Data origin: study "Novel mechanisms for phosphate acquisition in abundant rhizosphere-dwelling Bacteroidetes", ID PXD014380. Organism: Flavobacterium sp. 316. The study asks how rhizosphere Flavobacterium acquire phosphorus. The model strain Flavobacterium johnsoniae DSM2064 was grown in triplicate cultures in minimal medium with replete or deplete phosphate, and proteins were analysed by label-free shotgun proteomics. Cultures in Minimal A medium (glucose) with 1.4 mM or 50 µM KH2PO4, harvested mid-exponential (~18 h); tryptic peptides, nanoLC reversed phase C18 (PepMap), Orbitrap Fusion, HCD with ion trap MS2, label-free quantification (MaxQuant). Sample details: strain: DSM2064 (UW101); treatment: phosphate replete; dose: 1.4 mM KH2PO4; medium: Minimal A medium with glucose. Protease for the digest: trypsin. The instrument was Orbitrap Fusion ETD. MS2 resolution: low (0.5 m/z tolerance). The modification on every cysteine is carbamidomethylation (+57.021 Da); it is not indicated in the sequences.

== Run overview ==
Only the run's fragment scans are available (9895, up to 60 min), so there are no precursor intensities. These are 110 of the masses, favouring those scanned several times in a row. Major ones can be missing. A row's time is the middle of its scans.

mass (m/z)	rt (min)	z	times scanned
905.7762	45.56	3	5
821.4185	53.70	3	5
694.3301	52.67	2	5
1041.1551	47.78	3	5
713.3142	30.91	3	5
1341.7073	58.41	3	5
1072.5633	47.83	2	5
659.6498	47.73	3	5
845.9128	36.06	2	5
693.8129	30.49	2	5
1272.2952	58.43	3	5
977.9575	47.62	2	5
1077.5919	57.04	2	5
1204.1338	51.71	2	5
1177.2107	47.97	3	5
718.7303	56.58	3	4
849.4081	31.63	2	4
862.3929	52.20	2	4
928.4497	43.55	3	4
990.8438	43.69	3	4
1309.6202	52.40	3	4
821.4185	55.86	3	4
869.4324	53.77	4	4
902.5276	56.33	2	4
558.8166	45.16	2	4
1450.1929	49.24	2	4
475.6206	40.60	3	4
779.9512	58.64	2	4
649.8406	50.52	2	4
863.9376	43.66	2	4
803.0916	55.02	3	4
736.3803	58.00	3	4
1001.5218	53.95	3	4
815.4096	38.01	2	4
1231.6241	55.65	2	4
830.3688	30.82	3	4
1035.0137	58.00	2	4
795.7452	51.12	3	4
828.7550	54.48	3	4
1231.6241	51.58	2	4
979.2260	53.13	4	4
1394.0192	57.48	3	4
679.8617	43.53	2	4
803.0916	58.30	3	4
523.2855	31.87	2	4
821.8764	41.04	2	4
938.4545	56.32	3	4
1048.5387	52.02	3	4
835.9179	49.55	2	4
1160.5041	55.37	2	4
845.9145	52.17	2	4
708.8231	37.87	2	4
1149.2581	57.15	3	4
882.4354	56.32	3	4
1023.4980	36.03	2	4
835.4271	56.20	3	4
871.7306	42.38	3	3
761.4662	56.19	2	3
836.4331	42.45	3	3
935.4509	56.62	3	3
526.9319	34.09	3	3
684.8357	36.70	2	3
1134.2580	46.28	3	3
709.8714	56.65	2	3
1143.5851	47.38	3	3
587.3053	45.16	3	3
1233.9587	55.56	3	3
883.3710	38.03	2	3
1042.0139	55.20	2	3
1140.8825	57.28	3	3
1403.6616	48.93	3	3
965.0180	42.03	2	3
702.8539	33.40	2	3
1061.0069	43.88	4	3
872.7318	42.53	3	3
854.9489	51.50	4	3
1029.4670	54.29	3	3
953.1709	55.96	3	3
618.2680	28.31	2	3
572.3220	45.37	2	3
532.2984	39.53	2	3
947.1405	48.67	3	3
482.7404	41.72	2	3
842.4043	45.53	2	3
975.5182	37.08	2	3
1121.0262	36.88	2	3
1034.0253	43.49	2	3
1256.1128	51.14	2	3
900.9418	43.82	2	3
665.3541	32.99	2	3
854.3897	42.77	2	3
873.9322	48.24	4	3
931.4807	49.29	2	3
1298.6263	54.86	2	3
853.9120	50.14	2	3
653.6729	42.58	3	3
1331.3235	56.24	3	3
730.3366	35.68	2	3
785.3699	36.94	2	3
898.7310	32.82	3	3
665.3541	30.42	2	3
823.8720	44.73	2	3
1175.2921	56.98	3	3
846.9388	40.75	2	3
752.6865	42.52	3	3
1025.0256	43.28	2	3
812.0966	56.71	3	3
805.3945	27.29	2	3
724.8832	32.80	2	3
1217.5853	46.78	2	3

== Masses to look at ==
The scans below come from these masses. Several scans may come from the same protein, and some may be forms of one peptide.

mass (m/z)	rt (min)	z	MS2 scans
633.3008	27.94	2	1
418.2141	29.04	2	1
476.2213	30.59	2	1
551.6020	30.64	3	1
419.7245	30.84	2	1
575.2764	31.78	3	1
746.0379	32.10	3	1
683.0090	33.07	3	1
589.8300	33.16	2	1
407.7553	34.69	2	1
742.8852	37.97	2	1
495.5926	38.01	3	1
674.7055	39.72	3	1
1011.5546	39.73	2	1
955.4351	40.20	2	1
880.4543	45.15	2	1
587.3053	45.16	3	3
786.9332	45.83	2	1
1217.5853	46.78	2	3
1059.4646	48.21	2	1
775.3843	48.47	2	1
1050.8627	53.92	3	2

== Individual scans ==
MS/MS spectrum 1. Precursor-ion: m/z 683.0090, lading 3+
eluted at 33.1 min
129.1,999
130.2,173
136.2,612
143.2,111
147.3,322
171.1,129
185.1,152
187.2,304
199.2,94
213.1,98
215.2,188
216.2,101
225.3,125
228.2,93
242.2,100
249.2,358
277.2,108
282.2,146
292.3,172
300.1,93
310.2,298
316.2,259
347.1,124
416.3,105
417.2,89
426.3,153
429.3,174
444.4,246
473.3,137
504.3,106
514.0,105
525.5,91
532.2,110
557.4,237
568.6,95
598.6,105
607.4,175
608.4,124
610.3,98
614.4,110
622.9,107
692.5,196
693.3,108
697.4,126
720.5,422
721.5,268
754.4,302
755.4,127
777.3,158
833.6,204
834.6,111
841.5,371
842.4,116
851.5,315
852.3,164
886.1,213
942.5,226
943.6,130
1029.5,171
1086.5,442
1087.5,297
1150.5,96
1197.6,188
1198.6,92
Ranking: {"IYKSDLIQGSTSGSHYYK": "99%"}
Assigned peaks: y1-H2O 129.1 | imm. Y 136.2 | y1 147.3 | a2 249.2 | b2 277.2 | y2-H2O 292.3 | y2 310.2 | y3 473.3 | b5 607.4 | y4 610.3 | a6 692.5 | y5 697.4 | b6 720.5 | y6 754.4 | y6 13C 755.4 | b7 833.6 | b7 13C 834.6 | y7 841.5 | y7 13C 842.4 | y16^2+ 886.1 | y8 942.5 | y9 1029.5 | y10 1086.5 | y10 13C 1087.5 | y11-NH3 1197.6 | y11-NH3 13C 1198.6

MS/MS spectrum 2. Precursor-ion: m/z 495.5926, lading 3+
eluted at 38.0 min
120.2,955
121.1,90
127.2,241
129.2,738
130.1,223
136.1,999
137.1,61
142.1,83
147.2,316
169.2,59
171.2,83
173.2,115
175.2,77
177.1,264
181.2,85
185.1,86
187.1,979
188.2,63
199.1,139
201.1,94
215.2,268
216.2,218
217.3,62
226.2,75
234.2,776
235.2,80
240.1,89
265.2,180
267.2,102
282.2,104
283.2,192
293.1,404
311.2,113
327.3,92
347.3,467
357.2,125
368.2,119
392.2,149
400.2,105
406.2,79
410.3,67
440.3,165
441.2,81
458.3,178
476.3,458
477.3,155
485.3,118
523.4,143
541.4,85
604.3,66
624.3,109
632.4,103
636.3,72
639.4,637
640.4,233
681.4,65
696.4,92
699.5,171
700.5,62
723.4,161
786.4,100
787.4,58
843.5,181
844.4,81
Ranking: {"DVKPTTGFYEISK": "99%"}
Assigned peaks: imm. F 120.2 | y1-H2O 129.2 | imm. Y 136.1 | y1 147.2 | a2 187.1 | b2 215.2 | y2 234.2 | y3 347.3 | b4 440.3 | y4-H2O 458.3 | y4 476.3 | y4 13C 477.3 | b5-H2O or y9^2+ 523.4 | b5 541.4 | y5 639.4 | y5 13C 640.4 | b7-H2O 681.4 | b7 699.5 | b7 13C 700.5 | y6 786.4 | y6 13C 787.4 | y7 843.5 | y7 13C 844.4

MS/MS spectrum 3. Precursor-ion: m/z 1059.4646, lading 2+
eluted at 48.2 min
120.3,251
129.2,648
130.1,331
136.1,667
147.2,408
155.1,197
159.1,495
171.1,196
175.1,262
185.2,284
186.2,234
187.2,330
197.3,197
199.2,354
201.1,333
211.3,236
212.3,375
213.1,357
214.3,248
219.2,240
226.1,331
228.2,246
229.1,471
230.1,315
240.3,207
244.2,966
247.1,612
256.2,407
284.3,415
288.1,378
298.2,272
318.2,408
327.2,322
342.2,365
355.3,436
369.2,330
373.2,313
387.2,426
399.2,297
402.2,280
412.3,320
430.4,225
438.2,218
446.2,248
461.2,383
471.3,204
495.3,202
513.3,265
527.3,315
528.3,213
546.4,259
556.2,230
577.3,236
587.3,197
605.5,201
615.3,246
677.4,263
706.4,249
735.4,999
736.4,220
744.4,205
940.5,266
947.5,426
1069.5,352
Ranking: {"MDASAEQ(+0.98)TDVESFGYLEPK": "90%"}
Assigned peaks: y1-H2O 129.2 | imm. Y 136.1 | y1 147.2 | a2 219.2 | y2-H2O 226.1 | b2-H2O 229.1 | y2 244.2 | b2 247.1 | b3 318.2 | y3 373.2 | b4-H2O 387.2 | a6 577.3 | b6-H2O 587.3 | y6 706.4 | y8 940.5 | y9 1069.5

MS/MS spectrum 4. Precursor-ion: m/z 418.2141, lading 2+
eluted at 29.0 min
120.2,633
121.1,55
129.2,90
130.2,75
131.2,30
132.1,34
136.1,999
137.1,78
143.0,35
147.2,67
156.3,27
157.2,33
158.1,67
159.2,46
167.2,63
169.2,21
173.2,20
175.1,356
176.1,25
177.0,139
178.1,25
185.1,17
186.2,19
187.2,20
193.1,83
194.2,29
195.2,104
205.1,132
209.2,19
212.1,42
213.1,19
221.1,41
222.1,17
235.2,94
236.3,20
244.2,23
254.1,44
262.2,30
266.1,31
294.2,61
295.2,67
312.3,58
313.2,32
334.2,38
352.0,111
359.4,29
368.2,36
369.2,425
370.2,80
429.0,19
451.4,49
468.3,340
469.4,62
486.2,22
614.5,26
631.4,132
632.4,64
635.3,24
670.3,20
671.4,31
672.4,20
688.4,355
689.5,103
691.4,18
Ranking: {"FGYVGHR": "99%"}
Assigned peaks: imm. Y 136.1 | y1-H2O 157.2 | y1-NH3 158.1 | y1 175.1 | a2 177.0 | b2-H2O 187.2 | b2 205.1 | y2-H2O 294.2 | y2-NH3 295.2 | y2 312.3 | b3 368.2 | y3 369.2 | y3 13C 370.2 | y4-NH3 451.4 | y4 468.3 | y4 13C 469.4 | y5 631.4 | y5 13C 632.4 | y6-NH3 671.4 | y6 688.4 | y6 13C 689.5

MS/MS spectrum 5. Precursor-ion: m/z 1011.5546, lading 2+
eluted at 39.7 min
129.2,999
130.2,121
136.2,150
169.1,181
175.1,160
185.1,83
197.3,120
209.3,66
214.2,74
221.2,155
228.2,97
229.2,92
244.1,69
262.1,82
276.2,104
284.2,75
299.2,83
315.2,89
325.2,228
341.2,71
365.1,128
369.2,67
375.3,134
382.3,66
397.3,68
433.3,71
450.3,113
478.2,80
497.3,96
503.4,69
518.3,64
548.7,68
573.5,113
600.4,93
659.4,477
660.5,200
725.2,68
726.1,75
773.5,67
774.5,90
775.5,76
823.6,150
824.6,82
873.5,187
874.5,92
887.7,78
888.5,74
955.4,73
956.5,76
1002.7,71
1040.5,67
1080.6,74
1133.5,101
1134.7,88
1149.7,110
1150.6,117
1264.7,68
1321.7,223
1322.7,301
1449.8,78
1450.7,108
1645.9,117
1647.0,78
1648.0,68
Ranking: {"TFKPVKGDYIVDGVGGLTR": "99%"}
Assigned peaks: imm. Y 136.2 | y1 175.1 | a2 221.2 | y2 276.2 | y5 503.4 | b5 573.5 | y7 659.4 | y7 13C 660.5 | y8 774.5 | y16^2+ 823.6 | b8 or y9 873.5 | y17^2+ 887.7 | precursor-H2O^2+ 1002.7 | y11 or b10 1149.7 | y12 1264.7 | y13 1321.7 | y14 1449.8 | y16 1645.9 | y16 13C 1647.0

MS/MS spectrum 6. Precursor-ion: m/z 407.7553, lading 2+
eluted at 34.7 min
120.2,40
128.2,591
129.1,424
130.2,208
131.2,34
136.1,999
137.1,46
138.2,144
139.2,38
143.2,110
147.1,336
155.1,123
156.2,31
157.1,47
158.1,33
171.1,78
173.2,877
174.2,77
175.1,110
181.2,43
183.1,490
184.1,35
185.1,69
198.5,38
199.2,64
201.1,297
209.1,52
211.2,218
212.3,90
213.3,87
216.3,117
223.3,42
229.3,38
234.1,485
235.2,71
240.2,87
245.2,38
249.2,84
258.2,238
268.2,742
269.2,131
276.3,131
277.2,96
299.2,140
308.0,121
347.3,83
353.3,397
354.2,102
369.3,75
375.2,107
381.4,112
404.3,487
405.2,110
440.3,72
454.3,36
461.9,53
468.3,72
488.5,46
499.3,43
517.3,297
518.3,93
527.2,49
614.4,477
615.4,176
Ranking: {"VTPLGISK": "98%"}
Assigned peaks: y1 147.1 | a2 173.2 | b2-H2O 183.1 | b2 201.1 | y2 234.1 | y6^2+ 308.0 | y3 347.3 | y4 404.3 | y4 13C 405.2 | a5 440.3 | b5 468.3 | y5-H2O 499.3 | y5 517.3 | y5 13C 518.3 | y6 614.4 | y6 13C 615.4

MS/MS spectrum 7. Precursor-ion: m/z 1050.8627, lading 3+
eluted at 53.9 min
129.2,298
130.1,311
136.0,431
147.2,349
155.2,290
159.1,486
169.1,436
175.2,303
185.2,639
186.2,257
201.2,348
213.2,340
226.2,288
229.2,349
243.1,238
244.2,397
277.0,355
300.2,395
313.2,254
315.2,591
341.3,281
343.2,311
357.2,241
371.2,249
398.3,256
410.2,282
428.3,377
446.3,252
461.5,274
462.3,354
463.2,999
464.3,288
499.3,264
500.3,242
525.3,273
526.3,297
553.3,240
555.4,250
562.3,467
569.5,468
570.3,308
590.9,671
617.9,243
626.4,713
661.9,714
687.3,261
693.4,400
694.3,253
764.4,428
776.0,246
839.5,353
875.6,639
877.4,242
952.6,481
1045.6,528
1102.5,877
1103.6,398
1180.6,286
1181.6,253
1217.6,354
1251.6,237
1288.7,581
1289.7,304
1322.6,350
Ranking: {"IAGRPEQAEVEAAIDQAIAN(+0.98)GPALAMVNSDK": "90%"}
Assigned peaks: y1-H2O 129.2 | y1 147.2 | y3^2+ 175.2 | b2 185.2 | b6^2+ 313.2 | b4 398.3 | y4-NH3 446.3 | y4 463.2 | y4 13C 464.3 | b10^2+ 526.3 | y5 562.3 | b11^2+ 590.9 | b12^2+ 626.4 | b13^2+ 661.9 | y6 693.4 | y7 764.4 | b15^2+ 776.0 | b17^2+ 875.6 | y8 877.4 | b9 952.6 | y10 1045.6 | y11 1102.5 | y11 13C 1103.6 | b11 1180.6 | b11 13C 1181.6 | y12 1217.6 | b12 1251.6 | y13 1288.7 | y13 13C 1289.7 | b13 1322.6

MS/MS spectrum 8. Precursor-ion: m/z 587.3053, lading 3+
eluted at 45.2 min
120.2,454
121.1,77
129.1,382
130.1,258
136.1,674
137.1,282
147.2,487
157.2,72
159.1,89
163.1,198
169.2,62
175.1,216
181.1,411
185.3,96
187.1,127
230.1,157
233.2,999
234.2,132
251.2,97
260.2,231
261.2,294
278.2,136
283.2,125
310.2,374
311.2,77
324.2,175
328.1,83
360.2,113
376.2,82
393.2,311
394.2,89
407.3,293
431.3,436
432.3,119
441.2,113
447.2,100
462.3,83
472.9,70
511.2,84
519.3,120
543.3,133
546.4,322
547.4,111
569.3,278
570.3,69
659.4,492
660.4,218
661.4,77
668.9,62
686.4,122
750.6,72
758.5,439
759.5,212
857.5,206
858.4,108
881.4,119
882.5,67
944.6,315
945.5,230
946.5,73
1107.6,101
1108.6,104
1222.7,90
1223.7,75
Ranking: {"LFYNDYSVVLDAGKR": "99%"}
Assigned peaks: imm. F 120.2 | imm. Y 136.1 | y1-H2O 157.2 | y1 175.1 | a2 233.2 | b2 261.2 | y3 360.2 | y4 431.3 | y4 13C 432.3 | y9^2+ 472.9 | y5 546.4 | y5 13C 547.4 | y6 659.4 | y6 13C 660.4 | y12^2+ 668.9 | y13^2+ 750.6 | y7 758.5 | y7 13C 759.5 | y8 857.5 | y8 13C 858.4 | y9 944.6 | y9 13C 945.5 | y10 1107.6 | y11 1222.7 | y11 13C 1223.7

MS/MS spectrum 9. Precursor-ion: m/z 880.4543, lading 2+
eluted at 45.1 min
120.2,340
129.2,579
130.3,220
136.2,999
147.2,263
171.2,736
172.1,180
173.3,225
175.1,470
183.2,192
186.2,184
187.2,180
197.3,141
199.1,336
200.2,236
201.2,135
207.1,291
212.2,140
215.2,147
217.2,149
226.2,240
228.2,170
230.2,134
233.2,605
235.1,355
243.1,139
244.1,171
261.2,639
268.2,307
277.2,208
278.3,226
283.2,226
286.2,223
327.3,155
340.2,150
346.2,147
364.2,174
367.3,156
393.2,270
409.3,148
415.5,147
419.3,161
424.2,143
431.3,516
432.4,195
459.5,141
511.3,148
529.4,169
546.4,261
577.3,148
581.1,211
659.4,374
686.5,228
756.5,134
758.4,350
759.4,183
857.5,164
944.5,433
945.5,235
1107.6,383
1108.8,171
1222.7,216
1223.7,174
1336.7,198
The same neutral mass as scan 8, in a different charge state and at about the same time. Shared peaks include that scan's y4, y5, y6, y7, y8, y9, y10 and y11.
Ranking: {"LFYNDYSVVLDAGKR": "99%"}
Assigned peaks: imm. F 120.2 | imm. Y 136.2 | y1 175.1 | a2 233.2 | b2-H2O 243.1 | b2 261.2 | y2-NH3 286.2 | b3 424.2 | y4 431.3 | y4 13C 432.4 | y5 546.4 | y6 659.4 | y7 758.4 | y7 13C 759.4 | y8 857.5 | y9 944.5 | y9 13C 945.5 | y10 1107.6 | y10 13C 1108.8 | y11 1222.7 | y11 13C 1223.7 | y12 1336.7

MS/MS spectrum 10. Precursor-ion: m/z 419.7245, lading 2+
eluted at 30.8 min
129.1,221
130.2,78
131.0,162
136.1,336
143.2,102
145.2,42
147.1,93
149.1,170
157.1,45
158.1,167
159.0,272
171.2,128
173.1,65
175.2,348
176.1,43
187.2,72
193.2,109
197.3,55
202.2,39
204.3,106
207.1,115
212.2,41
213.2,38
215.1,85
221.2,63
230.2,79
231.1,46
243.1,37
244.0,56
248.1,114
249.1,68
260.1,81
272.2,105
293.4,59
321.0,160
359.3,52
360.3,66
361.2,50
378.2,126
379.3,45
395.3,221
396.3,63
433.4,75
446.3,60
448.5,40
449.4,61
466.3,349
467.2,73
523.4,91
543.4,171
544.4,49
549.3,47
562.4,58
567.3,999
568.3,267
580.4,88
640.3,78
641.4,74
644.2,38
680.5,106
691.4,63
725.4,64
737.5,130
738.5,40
Ranking: {"TGLTAGYR": "99%"}
Assigned peaks: imm. Y 136.1 | y1-NH3 158.1 | b2 159.0 | y1 175.2 | b3 272.2 | y3-NH3 378.2 | y3-NH3 13C 379.3 | y3 395.3 | y3 13C 396.3 | y4 466.3 | y4 13C 467.2 | y5-H2O 549.3 | y5 567.3 | y5 13C 568.3 | y6 680.5 | y7 737.5 | y7 13C 738.5

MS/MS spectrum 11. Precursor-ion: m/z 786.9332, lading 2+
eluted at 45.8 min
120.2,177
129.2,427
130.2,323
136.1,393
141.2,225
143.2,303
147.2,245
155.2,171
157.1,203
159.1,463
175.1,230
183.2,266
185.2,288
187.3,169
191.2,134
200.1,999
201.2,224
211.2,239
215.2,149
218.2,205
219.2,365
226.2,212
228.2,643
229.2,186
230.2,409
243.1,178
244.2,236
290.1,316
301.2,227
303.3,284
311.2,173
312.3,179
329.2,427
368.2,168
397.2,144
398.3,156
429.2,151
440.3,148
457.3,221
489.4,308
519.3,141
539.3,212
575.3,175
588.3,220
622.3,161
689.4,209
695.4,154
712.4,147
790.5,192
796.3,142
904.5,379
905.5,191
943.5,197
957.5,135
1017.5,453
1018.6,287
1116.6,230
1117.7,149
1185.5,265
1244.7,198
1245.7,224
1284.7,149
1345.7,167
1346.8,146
Ranking: {"NLTGAVINTTVNDLK": "99%"}
Assigned peaks: y1-H2O 129.2 | y1 147.2 | a2 200.1 | b2-NH3 211.2 | b2 228.2 | y2-NH3 243.1 | a3 301.2 | b3-H2O 311.2 | b3-NH3 312.3 | b3 329.2 | b4-H2O 368.2 | a5 429.2 | b5-NH3 440.3 | b5 457.3 | y4 489.4 | b6-NH3 539.3 | y5 588.3 | y6 689.4 | y7 790.5 | y8 904.5 | y8 13C 905.5 | y9 1017.5 | y9 13C 1018.6 | y10 1116.6 | y10 13C 1117.7 | y12 1244.7 | y13 1345.7 | y13 13C 1346.8

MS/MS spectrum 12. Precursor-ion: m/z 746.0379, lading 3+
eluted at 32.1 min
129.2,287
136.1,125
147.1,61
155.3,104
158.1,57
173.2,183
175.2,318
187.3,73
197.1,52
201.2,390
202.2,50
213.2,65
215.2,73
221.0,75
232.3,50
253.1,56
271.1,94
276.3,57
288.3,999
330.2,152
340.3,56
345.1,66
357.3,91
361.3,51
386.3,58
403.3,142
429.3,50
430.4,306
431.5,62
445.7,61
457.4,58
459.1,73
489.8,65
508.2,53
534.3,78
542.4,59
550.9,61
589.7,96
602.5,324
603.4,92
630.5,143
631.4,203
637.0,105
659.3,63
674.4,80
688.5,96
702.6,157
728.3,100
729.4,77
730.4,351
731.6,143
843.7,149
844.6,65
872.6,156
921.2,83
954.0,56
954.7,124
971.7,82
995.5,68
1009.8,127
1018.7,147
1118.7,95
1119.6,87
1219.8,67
Ranking: {"AEEYGSHDKTFQIKGDGVVR": "99%"}
Assigned peaks: imm. Y 136.1 | y1-NH3 158.1 | a2 173.2 | y1 175.2 | y3^2+ 187.3 | b2 201.2 | b3 330.2 | y4 430.4 | y4 13C 431.5 | y14^3+ 534.3 | y6 602.5 | y6 13C 603.4 | y12^2+ 674.4 | y7 730.4 | y7 13C 731.6 | y8 843.7 | y8 13C 844.6 | y16^2+ 872.6 | y17^2+ 954.0 | y9 971.7 | y18^2+ 1018.7 | y10 or b10 1118.7 | y11 1219.8

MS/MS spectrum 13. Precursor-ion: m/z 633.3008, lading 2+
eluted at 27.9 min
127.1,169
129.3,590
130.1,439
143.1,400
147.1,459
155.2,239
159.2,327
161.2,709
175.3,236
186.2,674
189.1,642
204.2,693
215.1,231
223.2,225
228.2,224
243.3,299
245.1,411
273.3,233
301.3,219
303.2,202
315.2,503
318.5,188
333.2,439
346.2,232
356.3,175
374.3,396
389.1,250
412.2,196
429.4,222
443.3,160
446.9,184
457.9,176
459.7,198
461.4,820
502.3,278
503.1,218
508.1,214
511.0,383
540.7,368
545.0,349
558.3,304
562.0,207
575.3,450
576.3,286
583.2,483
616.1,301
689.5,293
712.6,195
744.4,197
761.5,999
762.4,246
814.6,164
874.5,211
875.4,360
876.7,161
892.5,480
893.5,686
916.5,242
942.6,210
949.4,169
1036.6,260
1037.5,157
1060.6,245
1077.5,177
Ranking: {"TSGQMWNKEGK": "99%"}
Assigned peaks: y1 147.1 | imm. W 159.2 | a2 161.2 | y2-H2O 186.2 | b2 189.1 | y2 204.2 | b3-H2O 228.2 | y3 333.2 | a4 346.2 | b4 374.3 | y4-H2O 443.3 | y7^2+ 446.9 | y4 461.4 | y8^2+ 511.0 | y5 575.3 | y6-NH3 744.4 | y6 761.5 | y6 13C 762.4 | y7-H2O 874.5 | y7 892.5 | b8-NH3 916.5 | y9-NH3 1060.6 | y9 1077.5

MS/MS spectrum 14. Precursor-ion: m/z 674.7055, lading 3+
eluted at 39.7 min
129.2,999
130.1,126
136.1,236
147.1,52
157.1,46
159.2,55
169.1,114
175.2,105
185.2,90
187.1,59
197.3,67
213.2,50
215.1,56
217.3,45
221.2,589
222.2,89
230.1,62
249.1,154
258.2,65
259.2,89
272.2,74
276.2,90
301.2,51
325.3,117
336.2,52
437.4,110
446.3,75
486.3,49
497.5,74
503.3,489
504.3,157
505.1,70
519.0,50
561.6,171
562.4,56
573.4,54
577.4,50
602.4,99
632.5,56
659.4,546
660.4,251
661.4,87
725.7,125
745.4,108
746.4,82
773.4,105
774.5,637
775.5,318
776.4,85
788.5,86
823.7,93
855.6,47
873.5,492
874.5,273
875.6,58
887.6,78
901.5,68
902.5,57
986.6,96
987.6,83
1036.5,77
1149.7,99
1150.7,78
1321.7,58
The same neutral mass as scan 5, at another charge and at about the same time. Recurring here: that scan's y1, y2, y5, y7, y8, y13, y16^2+ and y17^2+.
Ranking: {"TFKPVKGDYIVDGVGGLTR": "99%"}
Assigned peaks: imm. Y 136.1 | y1-H2O 157.1 | y1 175.2 | a2 221.2 | b2 249.1 | y2-H2O 258.2 | y2-NH3 259.2 | y2 276.2 | y9^2+ or b8^2+ 437.4 | y4 446.3 | y5-NH3 486.3 | y5 503.3 | y5 13C 504.3 | b9^2+ 519.0 | b5 573.4 | y6 602.4 | y7 659.4 | y7 13C 660.4 | y14^2+ 725.7 | y8 774.5 | y8 13C 775.5 | y16^2+ 823.7 | y9 or b8 873.5 | y17^2+ 887.6 | y10 986.6 | b9 1036.5 | y11 or b10 1149.7 | y13 1321.7

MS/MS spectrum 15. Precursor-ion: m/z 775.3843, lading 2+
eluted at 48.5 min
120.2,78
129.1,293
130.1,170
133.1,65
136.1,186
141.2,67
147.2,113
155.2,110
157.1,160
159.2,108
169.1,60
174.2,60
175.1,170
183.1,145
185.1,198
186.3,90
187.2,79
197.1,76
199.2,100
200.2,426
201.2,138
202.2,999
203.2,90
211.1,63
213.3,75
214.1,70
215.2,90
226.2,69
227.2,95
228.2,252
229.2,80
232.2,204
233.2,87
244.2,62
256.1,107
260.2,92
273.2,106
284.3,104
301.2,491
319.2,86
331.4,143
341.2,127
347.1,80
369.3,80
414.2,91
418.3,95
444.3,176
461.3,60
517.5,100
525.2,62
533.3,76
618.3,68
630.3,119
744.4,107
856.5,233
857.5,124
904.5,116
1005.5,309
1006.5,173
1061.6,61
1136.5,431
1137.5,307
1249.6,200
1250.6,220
Ranking: {"SNVLMTCNWLVGR": "99%"}
Assigned peaks: y1-H2O 157.1 | imm. W 159.2 | a2 174.2 | y1 175.1 | b2-NH3 185.1 | b2 202.2 | y2-NH3 215.2 | y2 232.2 | a3 273.2 | b3-NH3 284.3 | b3 301.2 | y3 331.4 | b4 414.2 | y4 444.3 | a6 618.3 | y5 630.3 | y6 744.4 | y7 904.5 | y8 1005.5 | y8 13C 1006.5 | y9 1136.5 | y9 13C 1137.5 | y10 1249.6

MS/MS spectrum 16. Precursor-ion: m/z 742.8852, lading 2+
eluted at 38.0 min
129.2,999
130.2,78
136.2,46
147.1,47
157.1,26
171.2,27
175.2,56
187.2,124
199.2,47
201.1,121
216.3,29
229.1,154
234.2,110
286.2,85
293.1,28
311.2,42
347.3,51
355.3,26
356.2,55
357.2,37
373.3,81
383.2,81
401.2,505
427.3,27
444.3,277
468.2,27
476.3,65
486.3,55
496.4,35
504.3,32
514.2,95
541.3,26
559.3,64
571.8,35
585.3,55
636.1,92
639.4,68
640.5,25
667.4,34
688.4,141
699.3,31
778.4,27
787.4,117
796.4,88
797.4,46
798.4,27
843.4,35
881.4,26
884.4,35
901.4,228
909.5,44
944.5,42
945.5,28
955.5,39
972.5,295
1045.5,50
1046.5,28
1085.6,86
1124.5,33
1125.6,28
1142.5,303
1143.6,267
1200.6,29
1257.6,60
The same neutral mass as scan 2, in a different charge state and at about the same time. The peaks in common include scan 2's b5, b7, y1, y2, y3, y4, y5 and y7.
Ranking: {"DVKPTTGFYEISK": "99%"}
Assigned peaks: y1-H2O 129.2 | imm. Y 136.2 | y1 147.1 | a2 187.2 | y2-H2O 216.3 | y2 234.2 | y3 347.3 | y4 476.3 | y9-H2O^2+ 514.2 | b5 541.3 | y10^2+ 571.8 | y11^2+ 636.1 | y5 639.4 | y5 13C 640.5 | b7 699.3 | y7 843.4 | y8 944.5 | y8 13C 945.5 | y9 1045.5 | y9 13C 1046.5 | y10-H2O 1124.5 | y10 1142.5 | y10 13C 1143.6

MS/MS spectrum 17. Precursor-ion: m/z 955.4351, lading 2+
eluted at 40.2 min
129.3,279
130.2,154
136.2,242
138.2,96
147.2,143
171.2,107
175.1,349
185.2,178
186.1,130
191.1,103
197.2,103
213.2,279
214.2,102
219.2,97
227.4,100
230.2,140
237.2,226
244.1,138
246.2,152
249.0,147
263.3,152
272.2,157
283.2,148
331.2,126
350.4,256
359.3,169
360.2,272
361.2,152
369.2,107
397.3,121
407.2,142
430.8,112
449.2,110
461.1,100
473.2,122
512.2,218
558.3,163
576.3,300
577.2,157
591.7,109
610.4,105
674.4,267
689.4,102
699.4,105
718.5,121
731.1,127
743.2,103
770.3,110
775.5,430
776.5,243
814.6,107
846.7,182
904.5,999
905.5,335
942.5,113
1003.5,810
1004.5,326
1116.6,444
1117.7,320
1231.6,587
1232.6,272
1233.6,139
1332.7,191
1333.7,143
Ranking: {"MSPDM(+15.99)TDLVETSNNIAR": "98%"}
Assigned peaks: y1 175.1 | a2 191.1 | b2 219.2 | y2 246.2 | y3 359.3 | y4 473.2 | y6 674.4 | y7 775.5 | y7 13C 776.5 | y15^2+ 846.7 | y8 904.5 | y8 13C 905.5 | y9 1003.5 | y9 13C 1004.5 | y10 1116.6 | y10 13C 1117.7 | y11 1231.6 | y11 13C 1232.6 | y12 1332.7 | y12 13C 1333.7

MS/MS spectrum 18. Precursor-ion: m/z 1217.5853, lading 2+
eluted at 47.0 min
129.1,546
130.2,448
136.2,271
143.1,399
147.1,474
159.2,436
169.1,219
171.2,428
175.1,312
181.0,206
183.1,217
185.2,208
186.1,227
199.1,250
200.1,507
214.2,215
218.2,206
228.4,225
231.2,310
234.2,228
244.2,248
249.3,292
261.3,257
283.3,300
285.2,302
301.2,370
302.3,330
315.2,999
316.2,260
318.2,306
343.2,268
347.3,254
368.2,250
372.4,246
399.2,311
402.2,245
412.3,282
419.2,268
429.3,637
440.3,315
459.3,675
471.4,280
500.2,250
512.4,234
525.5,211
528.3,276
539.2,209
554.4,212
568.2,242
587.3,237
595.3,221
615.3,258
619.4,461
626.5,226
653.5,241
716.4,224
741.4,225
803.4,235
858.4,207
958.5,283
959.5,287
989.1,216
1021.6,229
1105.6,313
Ranking: unknown

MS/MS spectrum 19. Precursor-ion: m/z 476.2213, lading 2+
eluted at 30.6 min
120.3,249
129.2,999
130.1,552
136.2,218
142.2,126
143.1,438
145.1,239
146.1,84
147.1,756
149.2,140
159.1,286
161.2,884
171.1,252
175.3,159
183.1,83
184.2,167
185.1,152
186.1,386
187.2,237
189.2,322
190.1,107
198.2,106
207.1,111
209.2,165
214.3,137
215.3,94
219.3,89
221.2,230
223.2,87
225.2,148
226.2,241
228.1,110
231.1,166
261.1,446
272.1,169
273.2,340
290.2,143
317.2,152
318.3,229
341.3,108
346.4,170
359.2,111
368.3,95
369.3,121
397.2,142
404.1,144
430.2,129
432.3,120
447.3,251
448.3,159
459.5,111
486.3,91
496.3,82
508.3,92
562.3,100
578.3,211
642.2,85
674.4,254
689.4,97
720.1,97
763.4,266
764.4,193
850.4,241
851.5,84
Against scan 13, this peptide measures about 314.16 Da lighter. The peaks in common include that scan's b2 and y1. Shifted by that mass: that scan's y5 to 261.1 (y2 here), y6 to 447.3 (y3 here), y7 to 578.3 (y4 here), y9 to 763.4 (y6 here).
Ranking: {"TSGQMWNK": "99%"}
Assigned peaks: y1-H2O 129.2 | y1 147.1 | imm. W 159.1 | a2 161.2 | b2-H2O 171.1 | b2 189.2 | b3-H2O 228.1 | y2 261.1 | y3-NH3 430.2 | y3 447.3 | y4 578.3 | y6 763.4 | y7 850.4 | y7 13C 851.5

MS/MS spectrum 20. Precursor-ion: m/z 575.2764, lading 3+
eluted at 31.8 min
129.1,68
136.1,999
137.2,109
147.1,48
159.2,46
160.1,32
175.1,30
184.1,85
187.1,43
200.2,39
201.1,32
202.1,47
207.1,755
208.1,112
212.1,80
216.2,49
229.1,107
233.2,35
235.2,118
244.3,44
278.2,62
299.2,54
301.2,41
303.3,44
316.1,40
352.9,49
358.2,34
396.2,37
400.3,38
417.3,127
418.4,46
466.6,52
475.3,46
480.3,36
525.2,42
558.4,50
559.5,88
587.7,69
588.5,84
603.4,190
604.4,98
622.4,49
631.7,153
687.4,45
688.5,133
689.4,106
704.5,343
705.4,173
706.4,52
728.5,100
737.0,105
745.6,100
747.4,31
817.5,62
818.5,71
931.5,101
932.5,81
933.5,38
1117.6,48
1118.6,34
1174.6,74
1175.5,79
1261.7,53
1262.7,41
Ranking: unidentified

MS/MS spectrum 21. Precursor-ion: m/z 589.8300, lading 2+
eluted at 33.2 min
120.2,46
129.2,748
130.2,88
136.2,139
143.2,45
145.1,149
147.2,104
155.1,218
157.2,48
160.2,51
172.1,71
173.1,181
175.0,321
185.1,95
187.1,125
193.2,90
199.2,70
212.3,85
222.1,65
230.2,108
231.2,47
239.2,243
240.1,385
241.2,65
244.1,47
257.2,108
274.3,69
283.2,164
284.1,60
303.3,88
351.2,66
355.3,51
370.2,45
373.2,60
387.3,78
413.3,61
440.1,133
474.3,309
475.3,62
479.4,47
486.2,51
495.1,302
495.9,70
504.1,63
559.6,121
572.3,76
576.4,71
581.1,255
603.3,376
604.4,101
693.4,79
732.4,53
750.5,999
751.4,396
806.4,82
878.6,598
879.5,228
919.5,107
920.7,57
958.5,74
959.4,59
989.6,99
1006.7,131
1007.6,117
Ranking: {"ATQKFESLVR": "99%"}
Assigned peaks: imm. F 120.2 | a2 145.1 | b2-H2O 155.1 | y1-H2O 157.2 | b2 173.1 | y1 175.0 | y2-NH3 257.2 | y2 274.3 | b3-H2O 283.2 | y3-NH3 370.2 | y3 387.3 | y7^2+ 440.1 | y4 474.3 | y4 13C 475.3 | b5 576.4 | precursor-H2O^2+ 581.1 | y5 603.3 | y5 13C 604.4 | y6-H2O 732.4 | y6 750.5 | y6 13C 751.4 | y7 878.6 | y7 13C 879.5 | y8-NH3 989.6 | y8 1006.7

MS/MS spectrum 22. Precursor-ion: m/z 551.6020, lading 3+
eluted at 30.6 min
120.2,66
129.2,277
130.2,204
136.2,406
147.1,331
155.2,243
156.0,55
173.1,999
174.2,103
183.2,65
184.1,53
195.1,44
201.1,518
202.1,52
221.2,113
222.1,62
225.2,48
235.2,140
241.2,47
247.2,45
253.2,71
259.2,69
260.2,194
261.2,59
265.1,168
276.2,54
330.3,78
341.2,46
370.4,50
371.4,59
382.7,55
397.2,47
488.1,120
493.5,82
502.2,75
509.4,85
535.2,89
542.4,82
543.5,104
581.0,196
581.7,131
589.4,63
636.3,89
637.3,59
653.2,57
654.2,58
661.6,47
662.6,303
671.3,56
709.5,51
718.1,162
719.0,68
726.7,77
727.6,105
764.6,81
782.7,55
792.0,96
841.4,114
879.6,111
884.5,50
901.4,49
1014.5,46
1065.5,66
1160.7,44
Compared with scan 12, this peptide measures about 583.31 Da lighter. The peaks in common include scan 12's b2 and b3. Shifted by that mass, divided by the ion's charge: that scan's y7 to 147.1 (y1 here), y8 to 260.2 (y2 here), y11 to 636.3 (y5 here), y12^2+ to 382.7 (y6^2+ here), y16^2+ to 581.0 (y10^2+ here).
Ranking: {"AEEYGSHDKTFQIK": "99%"}
Assigned peaks: imm. F 120.2 | y1-H2O 129.2 | imm. Y 136.2 | y1 147.1 | a2 173.1 | b2-H2O 183.2 | b2 201.1 | y2 260.2 | b3 330.3 | y6^2+ 382.7 | b9^2+ 509.4 | y4 535.2 | y9-H2O^2+ 543.5 | y10^2+ 581.0 | y5 636.3 | y11^2+ 662.6 | y12-H2O^2+ 718.1 | y6 764.6 | y7 879.6 | y10 1160.7

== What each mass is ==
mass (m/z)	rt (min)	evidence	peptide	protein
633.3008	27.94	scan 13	TSGQMWNKEGK	Isocitrate dehydrogenase [NADP] (A0A444VY19)
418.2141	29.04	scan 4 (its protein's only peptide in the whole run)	FGYVGHR	Conserved repeat domain-containing protein (A0ABY0M1E0) (rests on one peptide)
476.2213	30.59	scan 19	TSGQMWNK	Isocitrate dehydrogenase [NADP] (A0A444VY19)
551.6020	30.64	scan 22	AEEYGSHDKTFQIK	Isocitrate dehydrogenase [NADP] (A0A444VY19)
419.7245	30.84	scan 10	TGLTAGYR	Membrane protein (A0A444W371)
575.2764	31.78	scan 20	unassigned	-
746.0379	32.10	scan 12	AEEYGSHDKTFQIKGDGVVR	Isocitrate dehydrogenase [NADP] (A0A444VY19)
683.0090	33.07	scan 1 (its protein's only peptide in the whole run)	IYKSDLIQGSTSGSHYYK	CARDB domain-containing protein (A0AAC9CZG4) (rests on one peptide)
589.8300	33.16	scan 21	ATQKFESLVR	Type II and III secretion system protein (A0A246G7L3)
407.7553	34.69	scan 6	VTPLGISK	Prolyl tripeptidyl peptidase (A0AAC9D238)
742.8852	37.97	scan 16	DVKPTTGFYEISK	Enamine deaminase RidA, house cleaning of reactive enamine intermediates, YjgF/YER057c/UK114 family (A0ABY0LJF6)
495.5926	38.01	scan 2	DVKPTTGFYEISK	Enamine deaminase RidA, house cleaning of reactive enamine intermediates, YjgF/YER057c/UK114 family (A0ABY0LJF6)
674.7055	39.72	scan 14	TFKPVKGDYIVDGVGGLTR	Lipoprotein (A0A444VUB9)
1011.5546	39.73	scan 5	TFKPVKGDYIVDGVGGLTR	Lipoprotein (A0A444VUB9)
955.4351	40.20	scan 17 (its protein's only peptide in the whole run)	MSPDM(+15.99)TDLVETSNNIAR	Cytosol non-specific dipeptidase (A0A246G7D8) (rests on one peptide)
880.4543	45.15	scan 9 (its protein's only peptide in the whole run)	LFYNDYSVVLDAGKR	Beta-xylanase (A0ABY0M4G0) (rests on one peptide)
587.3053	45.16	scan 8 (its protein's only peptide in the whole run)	LFYNDYSVVLDAGKR	Beta-xylanase (A0ABY0M4G0) (rests on one peptide)
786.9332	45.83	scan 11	NLTGAVINTTVNDLK	Lipoprotein (A0A444VUB9)
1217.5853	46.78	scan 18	unassigned	-
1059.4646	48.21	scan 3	MDASAEQ(+0.98)TDVESFGYLEPK	katG
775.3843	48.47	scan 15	SNVLMTCNWLVGR	Type VI secretion system contractile sheath protein TssC (A0AA94JNI0)
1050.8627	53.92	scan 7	IAGRPEQAEVEAAIDQAIAN(+0.98)GPALAMVNSDK	Isocitrate dehydrogenase [NADP] (A0A444VY19)

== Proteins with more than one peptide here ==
- Scans 5, 11 and 14: 2 peptides of Lipoprotein (NU08_3932, A0A444VUB9, Flavobacterium anhuiense). These scans cover residues 116-134 and 274-288 of its 492 residues.
- Scans 7, 12, 13, 19 and 22: 5 peptides of Isocitrate dehydrogenase [NADP] (NU08_2401, A0A444VY19, Flavobacterium anhuiense). These scans cover residues 304-334, 357-367 and 415-434 of its 739 residues.